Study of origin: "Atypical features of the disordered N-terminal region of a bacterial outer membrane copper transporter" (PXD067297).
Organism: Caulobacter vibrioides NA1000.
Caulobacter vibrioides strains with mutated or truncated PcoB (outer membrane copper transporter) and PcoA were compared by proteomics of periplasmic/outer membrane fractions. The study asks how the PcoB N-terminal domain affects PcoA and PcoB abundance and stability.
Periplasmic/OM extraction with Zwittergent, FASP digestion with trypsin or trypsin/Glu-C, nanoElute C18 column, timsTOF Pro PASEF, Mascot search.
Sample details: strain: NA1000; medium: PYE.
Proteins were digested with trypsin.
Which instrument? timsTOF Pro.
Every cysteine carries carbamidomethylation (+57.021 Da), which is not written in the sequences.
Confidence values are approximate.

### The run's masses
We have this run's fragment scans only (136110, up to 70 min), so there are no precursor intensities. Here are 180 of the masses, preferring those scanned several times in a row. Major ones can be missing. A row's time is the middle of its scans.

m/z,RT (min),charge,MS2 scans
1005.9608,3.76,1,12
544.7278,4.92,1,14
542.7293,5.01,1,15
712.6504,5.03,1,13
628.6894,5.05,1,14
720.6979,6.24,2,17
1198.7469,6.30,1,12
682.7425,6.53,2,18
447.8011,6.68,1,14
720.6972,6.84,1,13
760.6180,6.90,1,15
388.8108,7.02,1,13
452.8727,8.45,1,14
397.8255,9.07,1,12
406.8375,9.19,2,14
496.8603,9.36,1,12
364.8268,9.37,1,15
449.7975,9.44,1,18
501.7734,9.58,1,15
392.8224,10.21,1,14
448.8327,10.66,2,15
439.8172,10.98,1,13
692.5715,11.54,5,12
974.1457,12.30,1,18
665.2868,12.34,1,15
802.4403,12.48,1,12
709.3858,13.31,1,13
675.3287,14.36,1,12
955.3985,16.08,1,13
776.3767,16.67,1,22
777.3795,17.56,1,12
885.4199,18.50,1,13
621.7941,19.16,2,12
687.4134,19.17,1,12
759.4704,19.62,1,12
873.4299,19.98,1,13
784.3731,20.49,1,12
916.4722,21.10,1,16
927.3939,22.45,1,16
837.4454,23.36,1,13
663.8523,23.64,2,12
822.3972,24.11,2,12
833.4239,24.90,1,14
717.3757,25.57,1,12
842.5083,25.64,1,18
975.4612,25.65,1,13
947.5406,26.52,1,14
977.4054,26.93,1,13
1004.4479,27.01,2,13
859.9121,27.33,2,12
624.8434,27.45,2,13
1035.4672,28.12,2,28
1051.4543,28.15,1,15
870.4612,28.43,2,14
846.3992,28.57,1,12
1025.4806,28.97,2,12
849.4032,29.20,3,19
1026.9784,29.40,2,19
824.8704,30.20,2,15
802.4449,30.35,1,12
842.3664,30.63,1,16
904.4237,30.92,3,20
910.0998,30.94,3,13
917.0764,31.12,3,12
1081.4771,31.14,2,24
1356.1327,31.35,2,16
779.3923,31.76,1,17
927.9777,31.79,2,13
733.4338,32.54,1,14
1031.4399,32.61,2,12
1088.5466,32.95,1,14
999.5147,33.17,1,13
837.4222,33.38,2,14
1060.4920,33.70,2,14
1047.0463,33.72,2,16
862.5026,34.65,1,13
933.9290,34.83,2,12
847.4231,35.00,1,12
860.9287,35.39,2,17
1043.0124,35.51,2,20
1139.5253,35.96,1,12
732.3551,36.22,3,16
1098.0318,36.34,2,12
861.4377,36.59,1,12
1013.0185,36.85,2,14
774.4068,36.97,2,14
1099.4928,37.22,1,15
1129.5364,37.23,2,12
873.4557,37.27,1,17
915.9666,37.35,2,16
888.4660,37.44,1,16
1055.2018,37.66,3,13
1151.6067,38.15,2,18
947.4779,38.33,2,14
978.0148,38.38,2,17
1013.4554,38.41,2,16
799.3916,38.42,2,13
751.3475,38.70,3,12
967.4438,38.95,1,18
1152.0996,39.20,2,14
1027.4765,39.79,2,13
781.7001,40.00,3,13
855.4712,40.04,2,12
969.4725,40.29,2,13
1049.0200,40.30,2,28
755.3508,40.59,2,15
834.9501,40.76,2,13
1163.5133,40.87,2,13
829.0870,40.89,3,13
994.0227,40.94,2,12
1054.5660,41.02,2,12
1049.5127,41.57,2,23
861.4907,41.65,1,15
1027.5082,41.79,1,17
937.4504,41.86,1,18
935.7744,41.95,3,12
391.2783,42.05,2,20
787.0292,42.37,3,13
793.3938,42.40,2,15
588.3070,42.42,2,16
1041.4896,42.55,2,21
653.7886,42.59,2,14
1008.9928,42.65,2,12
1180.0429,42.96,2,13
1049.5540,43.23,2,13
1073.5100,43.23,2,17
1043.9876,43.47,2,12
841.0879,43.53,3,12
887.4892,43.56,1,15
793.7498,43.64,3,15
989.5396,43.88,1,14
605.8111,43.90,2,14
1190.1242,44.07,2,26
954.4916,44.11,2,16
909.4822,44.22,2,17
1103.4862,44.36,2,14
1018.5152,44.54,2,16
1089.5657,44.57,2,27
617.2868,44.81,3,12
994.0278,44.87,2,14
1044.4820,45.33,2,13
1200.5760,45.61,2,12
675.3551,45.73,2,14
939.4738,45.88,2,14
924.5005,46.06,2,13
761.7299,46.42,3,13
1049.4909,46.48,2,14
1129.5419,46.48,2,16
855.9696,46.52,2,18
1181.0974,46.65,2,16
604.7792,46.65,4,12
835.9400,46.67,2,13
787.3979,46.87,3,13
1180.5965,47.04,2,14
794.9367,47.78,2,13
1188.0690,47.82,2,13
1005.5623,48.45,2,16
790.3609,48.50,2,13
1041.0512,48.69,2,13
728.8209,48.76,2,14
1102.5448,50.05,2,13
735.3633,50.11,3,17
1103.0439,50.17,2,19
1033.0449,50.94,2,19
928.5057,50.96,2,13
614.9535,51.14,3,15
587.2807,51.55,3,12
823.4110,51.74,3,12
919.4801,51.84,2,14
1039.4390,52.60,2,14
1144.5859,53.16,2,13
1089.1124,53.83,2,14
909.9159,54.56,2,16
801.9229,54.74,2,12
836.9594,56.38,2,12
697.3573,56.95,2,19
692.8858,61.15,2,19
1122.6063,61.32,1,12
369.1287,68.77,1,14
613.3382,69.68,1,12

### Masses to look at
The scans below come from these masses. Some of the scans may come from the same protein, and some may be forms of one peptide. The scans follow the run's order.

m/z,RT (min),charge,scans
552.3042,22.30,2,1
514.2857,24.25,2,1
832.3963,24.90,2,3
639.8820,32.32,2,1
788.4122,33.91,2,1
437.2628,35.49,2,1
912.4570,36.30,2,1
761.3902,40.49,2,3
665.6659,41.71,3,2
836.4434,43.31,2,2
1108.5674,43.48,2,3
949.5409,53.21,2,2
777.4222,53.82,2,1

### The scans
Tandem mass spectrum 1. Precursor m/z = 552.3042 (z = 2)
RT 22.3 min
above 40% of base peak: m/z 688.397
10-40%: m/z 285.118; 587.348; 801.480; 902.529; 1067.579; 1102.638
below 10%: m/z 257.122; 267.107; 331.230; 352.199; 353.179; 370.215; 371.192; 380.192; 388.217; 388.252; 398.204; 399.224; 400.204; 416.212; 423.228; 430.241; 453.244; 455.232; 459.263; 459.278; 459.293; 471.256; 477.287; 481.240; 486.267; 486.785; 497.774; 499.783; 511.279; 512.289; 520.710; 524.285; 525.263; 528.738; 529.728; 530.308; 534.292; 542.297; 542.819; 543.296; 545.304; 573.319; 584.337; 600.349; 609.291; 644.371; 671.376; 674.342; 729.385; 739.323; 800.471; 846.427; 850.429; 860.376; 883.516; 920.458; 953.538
Suggested sequence: GGSTITQQLAK
Confidence: high
Alternative assignments: none found
Source protein: Multimodular transpeptidase-transglycosylase PBP 1A (pbp1A, A0A0H3C701)
Fragment matches: 331.23 y3, 459.29 y4, 587.35 y5, 688.40 y6, 801.48 y7, 902.53 y8, 416.21 b5, 671.38 y6-17, 285.12 b4-18, 398.20 b5-18, 388.22 a5, 543.30 precursor-18(2+), 257.12 internal QQ, 471.26 internal ITQQ

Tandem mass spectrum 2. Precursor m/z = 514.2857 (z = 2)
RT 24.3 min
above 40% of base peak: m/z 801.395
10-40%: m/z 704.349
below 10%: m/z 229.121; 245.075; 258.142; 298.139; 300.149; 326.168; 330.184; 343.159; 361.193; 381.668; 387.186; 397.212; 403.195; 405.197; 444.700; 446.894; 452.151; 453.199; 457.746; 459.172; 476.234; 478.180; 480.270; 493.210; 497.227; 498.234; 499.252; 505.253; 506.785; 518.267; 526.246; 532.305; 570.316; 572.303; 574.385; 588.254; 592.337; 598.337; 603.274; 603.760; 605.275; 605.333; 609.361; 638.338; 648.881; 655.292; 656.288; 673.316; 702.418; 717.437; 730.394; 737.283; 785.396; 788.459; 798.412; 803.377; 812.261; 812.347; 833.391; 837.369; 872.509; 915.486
Suggested sequence: ILPVEAEEK
Confidence: high
Alternative assignments: none found
Source protein: Multimodular transpeptidase-transglycosylase PBP 1A (pbp1A, A0A0H3C701)
Fragment matches: 405.20 y3, 476.23 y4, 605.28 y5, 704.35 y6, 801.40 y7, 457.75 y8(2+), 258.14 y2-18, 387.19 y3-18, 588.25 y5-17, 326.17 internal PVE, 459.17 internal EAEE, 526.25 internal PVEAE, 655.29 internal PVEAEE

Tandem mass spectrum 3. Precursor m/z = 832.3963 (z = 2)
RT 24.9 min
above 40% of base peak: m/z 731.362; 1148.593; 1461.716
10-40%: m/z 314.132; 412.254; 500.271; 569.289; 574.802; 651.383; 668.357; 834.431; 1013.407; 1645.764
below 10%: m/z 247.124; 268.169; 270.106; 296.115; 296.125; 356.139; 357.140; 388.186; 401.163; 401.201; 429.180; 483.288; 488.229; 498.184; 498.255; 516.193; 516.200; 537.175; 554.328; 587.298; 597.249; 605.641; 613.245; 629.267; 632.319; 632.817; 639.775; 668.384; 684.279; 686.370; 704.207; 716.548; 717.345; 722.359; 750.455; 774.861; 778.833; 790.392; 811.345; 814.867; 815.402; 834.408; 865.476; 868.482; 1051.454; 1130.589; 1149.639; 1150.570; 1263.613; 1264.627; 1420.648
Suggested sequence: SDPTDPADDVPAAPAPK
Confidence: high
Alternative assignments: none found
Source protein: Multimodular transpeptidase-transglycosylase PBP 1A (pbp1A, A0A0H3C701)
Fragment matches: 412.25 y4, 483.29 y5, 554.33 y6, 651.38 y7, 750.46 y8, 865.48 y9, 1148.59 y12, 574.80 y12(2+), 1263.61 y13, 632.32 y13(2+), 1461.72 y15, 731.36 y15(2+), 401.16 b4, 516.19 b5, 613.25 b6, 684.28 b7, 1013.41 b10, 1130.59 y12-18, 722.36 y15-18(2+), 498.18 b5-18, 296.13 internal DPT-18, 314.13 internal DPT, 597.25 internal PTDPAD

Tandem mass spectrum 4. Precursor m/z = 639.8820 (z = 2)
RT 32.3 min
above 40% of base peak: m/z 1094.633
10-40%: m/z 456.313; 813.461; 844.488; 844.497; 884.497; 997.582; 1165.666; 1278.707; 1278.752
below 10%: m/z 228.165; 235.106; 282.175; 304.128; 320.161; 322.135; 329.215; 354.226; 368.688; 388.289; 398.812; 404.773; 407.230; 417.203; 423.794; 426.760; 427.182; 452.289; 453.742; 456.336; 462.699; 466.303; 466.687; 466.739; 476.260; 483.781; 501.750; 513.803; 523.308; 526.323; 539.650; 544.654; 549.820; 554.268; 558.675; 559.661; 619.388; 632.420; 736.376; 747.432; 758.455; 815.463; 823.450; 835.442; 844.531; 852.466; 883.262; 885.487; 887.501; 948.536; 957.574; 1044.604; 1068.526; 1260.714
Suggested sequence: LAPLAGHYPVLK
Confidence: high
Alternative assignments: none found
Source protein: Uronate isomerase (uxaC, B8H5V4)
Fragment matches: 456.31 y4, 619.39 y5, 813.46 y7, 407.23 y7(2+), 884.50 y8, 997.58 y9, 1094.63 y10, 1165.67 y11, 466.30 b5, 823.45 b8, 1278.75 precursor, 476.26 internal PLAGH

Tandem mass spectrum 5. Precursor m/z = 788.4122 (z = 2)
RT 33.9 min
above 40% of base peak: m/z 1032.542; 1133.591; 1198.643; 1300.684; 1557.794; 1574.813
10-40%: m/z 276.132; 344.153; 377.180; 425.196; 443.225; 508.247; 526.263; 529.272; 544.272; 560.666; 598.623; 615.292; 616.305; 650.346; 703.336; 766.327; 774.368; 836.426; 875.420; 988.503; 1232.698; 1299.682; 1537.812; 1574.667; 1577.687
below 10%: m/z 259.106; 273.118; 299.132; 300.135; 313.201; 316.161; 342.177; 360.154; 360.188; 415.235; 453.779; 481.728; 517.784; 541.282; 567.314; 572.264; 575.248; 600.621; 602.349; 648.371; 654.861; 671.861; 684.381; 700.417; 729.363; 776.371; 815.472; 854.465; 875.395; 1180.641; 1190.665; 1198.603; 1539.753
Suggested sequence: TNGAVTPVDAVAYAAR
Confidence: medium
Alternative assignments: none found
Source protein: DNA-directed RNA polymerase subunit alpha (rpoA, B8H4F8), if the peptide is right
Fragment matches: 836.43 y8, 1032.54 y10, 1133.59 y11, 273.12 b3, 344.15 b4, 443.23 b5, 544.27 b6, 671.86 y14-18(2+), 729.36 y15-17(2+), 526.26 b6-18, 316.16 a4, 342.18 internal NGAV, 377.18 internal AYAA

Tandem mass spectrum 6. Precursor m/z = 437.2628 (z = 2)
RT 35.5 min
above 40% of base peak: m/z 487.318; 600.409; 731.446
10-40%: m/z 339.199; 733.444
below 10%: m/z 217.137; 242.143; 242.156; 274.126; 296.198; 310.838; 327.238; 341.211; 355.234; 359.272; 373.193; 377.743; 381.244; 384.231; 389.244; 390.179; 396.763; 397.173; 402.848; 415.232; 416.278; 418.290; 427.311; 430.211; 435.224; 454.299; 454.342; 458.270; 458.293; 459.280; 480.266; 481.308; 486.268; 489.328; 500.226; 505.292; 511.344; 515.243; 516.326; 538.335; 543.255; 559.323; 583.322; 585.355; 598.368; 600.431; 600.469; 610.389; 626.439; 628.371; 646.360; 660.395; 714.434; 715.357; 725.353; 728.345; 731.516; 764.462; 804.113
Suggested sequence: AAMLAGLVK
Confidence: fairly high
Alternative assignments: none found
Source protein: Multimodular transpeptidase-transglycosylase PBP 1A (pbp1A, A0A0H3C701)
Fragment matches: 359.27 y3, 487.32 y5, 600.41 y6, 731.45 y7, 274.13 b3, 714.43 y7-17, 355.23 internal LAGL, 373.19 internal MLAG

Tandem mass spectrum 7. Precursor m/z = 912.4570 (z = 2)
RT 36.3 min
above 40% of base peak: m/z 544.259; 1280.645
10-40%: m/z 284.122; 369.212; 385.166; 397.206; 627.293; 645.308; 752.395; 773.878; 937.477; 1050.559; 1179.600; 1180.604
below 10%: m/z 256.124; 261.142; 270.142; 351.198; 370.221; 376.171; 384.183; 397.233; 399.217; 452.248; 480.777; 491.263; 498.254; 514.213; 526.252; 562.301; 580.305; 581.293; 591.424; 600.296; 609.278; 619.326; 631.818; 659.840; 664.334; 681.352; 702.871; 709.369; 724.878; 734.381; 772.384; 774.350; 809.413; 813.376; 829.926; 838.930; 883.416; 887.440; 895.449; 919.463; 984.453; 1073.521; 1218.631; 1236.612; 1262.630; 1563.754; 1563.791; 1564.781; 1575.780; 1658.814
Suggested sequence: ATGPGPVTAGQIETPADIE
Confidence: high
Alternative assignments: none found
Source protein: DNA-directed RNA polymerase subunit alpha (rpoA, B8H4F8)
Fragment matches: 261.14 y2, 376.17 y3, 544.26 y5, 645.31 y6, 774.35 y7, 887.44 y8, 384.18 b5, 580.31 b7, 681.35 b8, 752.40 b9, 809.41 b10, 937.48 b11, 1050.56 b12, 1179.60 b13, 1280.65 b14, 1563.75 b17, 526.25 y5-18, 627.29 y6-18, 562.30 b7-18, 734.38 b9-18, 919.46 b11-18, 1262.63 b14-18, 1658.81 b18-18, 270.14 internal TPA, 284.12 internal PAD, 369.21 internal PVTA, 397.21 internal PADI, 452.25 internal PGPVT

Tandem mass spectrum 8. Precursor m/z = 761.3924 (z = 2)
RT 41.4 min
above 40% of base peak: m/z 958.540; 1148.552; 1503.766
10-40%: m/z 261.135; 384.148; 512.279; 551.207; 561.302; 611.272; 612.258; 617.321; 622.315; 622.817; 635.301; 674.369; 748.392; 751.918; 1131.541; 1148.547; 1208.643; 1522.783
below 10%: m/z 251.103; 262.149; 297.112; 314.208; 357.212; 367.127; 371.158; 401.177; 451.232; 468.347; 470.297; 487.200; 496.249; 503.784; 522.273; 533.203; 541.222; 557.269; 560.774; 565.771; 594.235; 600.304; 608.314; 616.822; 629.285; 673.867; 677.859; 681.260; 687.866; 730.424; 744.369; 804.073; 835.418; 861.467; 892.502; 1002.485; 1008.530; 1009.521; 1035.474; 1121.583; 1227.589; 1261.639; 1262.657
Suggested sequence: QGQSLDYDKLILE
Confidence: high
Alternative assignments: none found
Source protein: DNA-directed RNA polymerase subunit alpha (rpoA, B8H4F8)
Fragment matches: 730.42 y6, 1008.53 y8, 561.30 y9(2+), 1208.64 y10, 401.18 b4, 629.29 b6, 1035.47 b9, 1148.55 b10, 1261.64 b11, 687.87 b12(2+), 357.21 y6-17(2+), 384.15 b4-17, 496.25 b5-18, 611.27 b6-18, 612.26 b6-17, 1131.54 b10-17, 565.77 b10-18(2+), 622.32 b11-18(2+), 622.82 b11-17(2+), 470.30 internal DKLI

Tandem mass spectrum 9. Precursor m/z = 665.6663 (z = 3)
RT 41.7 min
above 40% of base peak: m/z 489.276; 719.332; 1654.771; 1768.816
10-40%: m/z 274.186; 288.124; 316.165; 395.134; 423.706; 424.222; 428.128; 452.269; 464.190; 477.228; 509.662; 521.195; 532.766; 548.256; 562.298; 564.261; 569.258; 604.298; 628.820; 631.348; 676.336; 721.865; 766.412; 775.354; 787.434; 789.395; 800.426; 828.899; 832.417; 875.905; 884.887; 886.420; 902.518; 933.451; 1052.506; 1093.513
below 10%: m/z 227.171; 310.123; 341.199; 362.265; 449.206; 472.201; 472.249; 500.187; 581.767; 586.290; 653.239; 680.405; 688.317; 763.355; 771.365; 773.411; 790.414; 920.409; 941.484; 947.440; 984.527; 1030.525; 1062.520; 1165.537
Suggested sequence: ILNPDHVLCTLDDGASVR
Confidence: high
Alternative assignments: none found
Source protein: DNA-directed RNA polymerase subunit alpha (rpoA, B8H4F8)
Fragment matches: 274.19 y2, 489.28 y5, 604.30 y6, 719.33 y7, 832.42 y8, 933.45 y9, 1093.51 y10, 721.87 y13(2+), 1654.77 y15, 1768.82 y16, 227.17 b2, 902.52 b8, 1062.52 b9, 472.25 y5-17, 586.29 y6-18, 875.91 y16-18(2+), 464.19 internal NPDH, 562.30 internal PDHVL

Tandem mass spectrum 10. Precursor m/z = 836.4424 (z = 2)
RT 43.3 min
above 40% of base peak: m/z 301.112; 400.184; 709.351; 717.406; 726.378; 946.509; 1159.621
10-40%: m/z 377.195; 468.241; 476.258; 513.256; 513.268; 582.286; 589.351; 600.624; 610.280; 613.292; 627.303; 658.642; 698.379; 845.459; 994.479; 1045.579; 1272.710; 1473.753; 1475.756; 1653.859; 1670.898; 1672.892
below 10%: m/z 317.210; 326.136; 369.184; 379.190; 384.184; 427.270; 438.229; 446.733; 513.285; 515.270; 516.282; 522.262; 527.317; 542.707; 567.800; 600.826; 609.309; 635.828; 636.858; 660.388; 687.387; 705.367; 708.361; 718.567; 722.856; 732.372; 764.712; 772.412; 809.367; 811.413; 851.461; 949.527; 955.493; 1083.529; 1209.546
Suggested sequence: DGQVLNVTQGALVAMR
Confidence: high
Alternative assignments: none found
Source protein: Multimodular transpeptidase-transglycosylase PBP 1A (pbp1A, A0A0H3C701)
Fragment matches: 377.20 y3, 476.26 y4, 589.35 y5, 660.39 y6, 717.41 y7, 845.46 y8, 946.51 y9, 1045.58 y10, 1159.62 y11, 1272.71 y12, 636.86 y12(2+), 301.11 b3, 400.18 b4, 513.27 b5, 627.30 b6, 726.38 b7, 955.49 b9, 1083.53 b11, 609.31 b6-18, 610.28 b6-17, 708.36 b7-18, 709.35 b7-17, 994.48 b10-18, 698.38 a7

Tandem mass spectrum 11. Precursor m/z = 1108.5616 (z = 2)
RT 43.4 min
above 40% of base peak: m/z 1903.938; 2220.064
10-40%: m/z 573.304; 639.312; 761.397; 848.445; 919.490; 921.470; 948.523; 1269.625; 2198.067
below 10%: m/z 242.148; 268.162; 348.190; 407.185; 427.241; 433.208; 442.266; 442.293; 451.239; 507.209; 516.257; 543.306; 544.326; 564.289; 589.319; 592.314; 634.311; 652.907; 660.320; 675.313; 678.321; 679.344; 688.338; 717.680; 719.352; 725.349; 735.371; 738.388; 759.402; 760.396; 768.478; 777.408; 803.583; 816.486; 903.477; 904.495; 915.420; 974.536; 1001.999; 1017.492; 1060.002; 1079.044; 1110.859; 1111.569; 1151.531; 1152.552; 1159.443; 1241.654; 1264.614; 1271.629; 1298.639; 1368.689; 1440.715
Suggested sequence: LTAAYASVAAGEYPIVPHGVTE
Confidence: fairly high
Alternative assignments: none found
Source protein: Multimodular transpeptidase-transglycosylase PBP 1A (pbp1A, A0A0H3C701)
Fragment matches: 639.31 y6, 738.39 y7, 948.52 y9, 1111.57 y10, 1368.69 y13, 777.41 b8, 848.45 b9, 919.49 b10, 921.47 y18-18(2+), 268.16 b3-18, 573.30 b6-18, 759.40 b8-18, 242.15 internal VAA, 544.33 internal PIVPH

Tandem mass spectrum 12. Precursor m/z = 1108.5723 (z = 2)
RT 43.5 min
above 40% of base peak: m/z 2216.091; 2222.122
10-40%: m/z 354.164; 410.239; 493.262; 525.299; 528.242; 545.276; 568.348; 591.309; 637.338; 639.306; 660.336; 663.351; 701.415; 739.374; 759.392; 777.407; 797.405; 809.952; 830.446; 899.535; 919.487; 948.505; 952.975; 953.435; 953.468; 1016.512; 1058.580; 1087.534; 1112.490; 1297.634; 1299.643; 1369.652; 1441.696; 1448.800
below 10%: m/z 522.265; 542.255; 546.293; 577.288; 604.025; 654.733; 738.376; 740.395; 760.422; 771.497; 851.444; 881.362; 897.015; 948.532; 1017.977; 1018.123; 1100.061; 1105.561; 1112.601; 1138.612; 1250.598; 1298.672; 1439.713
Same precursor as scan 11 and at about the same time. Recurring here: scan 11's b8, b10, y6, y7 and y9.
Suggested sequence: LTAAYASVAAGEYPIVPHGVTE
Confidence: fairly high
Alternative assignments: none found
Source protein: Multimodular transpeptidase-transglycosylase PBP 1A (pbp1A, A0A0H3C701)
Fragment matches: 542.26 y5, 639.31 y6, 738.38 y7, 948.51 y9, 1297.63 y12, 1439.71 y14, 591.31 b6, 777.41 b8, 919.49 b10, 1105.56 b12, 660.34 b7-18, 759.39 b8-18, 830.45 b9-18, 1087.53 b12-18, 1250.60 b13-18, 1100.06 precursor-17(2+)

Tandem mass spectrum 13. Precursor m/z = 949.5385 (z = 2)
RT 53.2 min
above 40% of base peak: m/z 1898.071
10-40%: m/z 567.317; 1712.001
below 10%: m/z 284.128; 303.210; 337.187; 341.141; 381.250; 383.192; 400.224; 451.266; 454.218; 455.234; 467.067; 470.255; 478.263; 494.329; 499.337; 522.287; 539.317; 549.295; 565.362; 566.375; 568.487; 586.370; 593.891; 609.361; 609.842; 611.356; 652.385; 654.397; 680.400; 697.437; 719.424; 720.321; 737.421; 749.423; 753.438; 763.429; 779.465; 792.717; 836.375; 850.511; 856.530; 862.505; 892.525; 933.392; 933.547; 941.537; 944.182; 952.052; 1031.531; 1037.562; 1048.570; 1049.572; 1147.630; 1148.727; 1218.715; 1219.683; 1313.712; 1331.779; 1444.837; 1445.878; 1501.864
Suggested sequence: DAPIGLIAVDALYSPVKR
Confidence: high
Alternative assignments: none found
Source protein: DNA-directed RNA polymerase subunit alpha (rpoA, B8H4F8)
Fragment matches: 303.21 y2, 499.34 y4, 586.37 y5, 749.42 y6, 862.51 y7, 933.55 y8, 1048.57 y9, 1147.63 y10, 609.84 y11(2+), 1331.78 y12, 1444.84 y13, 1501.86 y14, 1712.00 y16, 284.13 b3, 567.32 b6, 680.40 b7, 850.51 b9, 1031.53 y9-17, 549.30 b6-18, 539.32 a6, 1898.07 precursor, 381.25 internal PIGL, 494.33 internal PIGLI

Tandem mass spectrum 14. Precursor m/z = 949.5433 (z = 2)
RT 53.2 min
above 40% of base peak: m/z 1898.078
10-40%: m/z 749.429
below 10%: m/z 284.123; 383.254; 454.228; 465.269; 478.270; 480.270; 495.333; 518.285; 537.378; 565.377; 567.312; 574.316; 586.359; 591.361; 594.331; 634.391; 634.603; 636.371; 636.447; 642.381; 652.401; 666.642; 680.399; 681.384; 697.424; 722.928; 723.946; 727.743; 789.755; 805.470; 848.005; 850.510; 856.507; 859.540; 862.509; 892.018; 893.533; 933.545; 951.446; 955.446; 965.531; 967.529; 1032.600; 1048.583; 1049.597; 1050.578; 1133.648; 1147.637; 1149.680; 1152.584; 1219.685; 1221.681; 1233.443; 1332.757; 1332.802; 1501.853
The same precursor as scan 13 and at about the same time. The peaks in common include that scan's b9, y5, y6, y7, y8, y9, y10 and y14.
Suggested sequence: DAPIGLIAVDALYSPVKR
Confidence: high
Alternative assignments: none found
Source protein: DNA-directed RNA polymerase subunit alpha (rpoA, B8H4F8)
Fragment matches: 586.36 y5, 749.43 y6, 862.51 y7, 933.55 y8, 1048.58 y9, 1147.64 y10, 574.32 y10(2+), 722.93 y13(2+), 1501.85 y14, 856.51 y16(2+), 892.02 y17(2+), 284.12 b3, 454.23 b5, 567.31 b6, 680.40 b7, 850.51 b9, 965.53 b10, 848.01 y16-17(2+), 652.40 a7, 1898.08 precursor

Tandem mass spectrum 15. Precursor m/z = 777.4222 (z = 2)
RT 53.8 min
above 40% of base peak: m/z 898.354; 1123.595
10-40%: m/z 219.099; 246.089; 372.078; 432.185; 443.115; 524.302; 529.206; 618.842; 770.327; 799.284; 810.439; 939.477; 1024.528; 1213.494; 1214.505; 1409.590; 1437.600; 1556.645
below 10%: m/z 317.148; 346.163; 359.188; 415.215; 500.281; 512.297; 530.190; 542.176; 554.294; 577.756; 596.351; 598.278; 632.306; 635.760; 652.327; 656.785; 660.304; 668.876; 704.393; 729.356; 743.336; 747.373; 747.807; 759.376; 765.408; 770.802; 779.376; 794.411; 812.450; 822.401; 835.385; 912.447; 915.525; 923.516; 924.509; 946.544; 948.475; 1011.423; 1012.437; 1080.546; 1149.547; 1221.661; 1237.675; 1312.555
Suggested sequence: ALEPLDNSAIVLVAE
Confidence: fairly high
Alternative assignments: none found
Source protein: Multimodular transpeptidase-transglycosylase PBP 1A (pbp1A, A0A0H3C701)
Fragment matches: 219.10 y2, 915.53 y9, 524.30 b5, 1024.53 b10, 1123.60 b11, 822.40 b8-18, 598.28 internal PLDNSA

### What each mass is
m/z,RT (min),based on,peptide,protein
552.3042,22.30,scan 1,GGSTITQQLAK,pbp1A
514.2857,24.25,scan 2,ILPVEAEEK,pbp1A
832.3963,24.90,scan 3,SDPTDPADDVPAAPAPK,pbp1A
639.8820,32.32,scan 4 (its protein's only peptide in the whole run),LAPLAGHYPVLK,uxaC (rests on one peptide)
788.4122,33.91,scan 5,TNGAVTPVDAVAYAAR (uncertain),"rpoA, if the peptide is right"
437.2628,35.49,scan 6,AAMLAGLVK,pbp1A
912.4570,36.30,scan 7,ATGPGPVTAGQIETPADIE,rpoA
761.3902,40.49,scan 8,QGQSLDYDKLILE,rpoA
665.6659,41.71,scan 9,ILNPDHVLCTLDDGASVR,rpoA
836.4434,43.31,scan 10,DGQVLNVTQGALVAMR,pbp1A
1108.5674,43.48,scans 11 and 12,LTAAYASVAAGEYPIVPHGVTE,pbp1A
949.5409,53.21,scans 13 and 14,DAPIGLIAVDALYSPVKR,rpoA
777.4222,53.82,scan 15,ALEPLDNSAIVLVAE,pbp1A

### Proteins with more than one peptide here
- Scans 1, 2, 3, 6, 10, 11, 12 and 15: 7 peptides of Multimodular transpeptidase-transglycosylase PBP 1A (pbp1A, A0A0H3C701). These scans cover residues 2-18, 205-219, 283-293, 362-370, 412-420, 471-486 and 618-639 of its 794 residues.
- Scans 7, 8, 9, 13 and 14: 4 peptides of DNA-directed RNA polymerase subunit alpha (rpoA, B8H4F8). These scans cover residues 107-143, 164-181 and 191-203 of its 338 residues. Scan 5 may belong here too.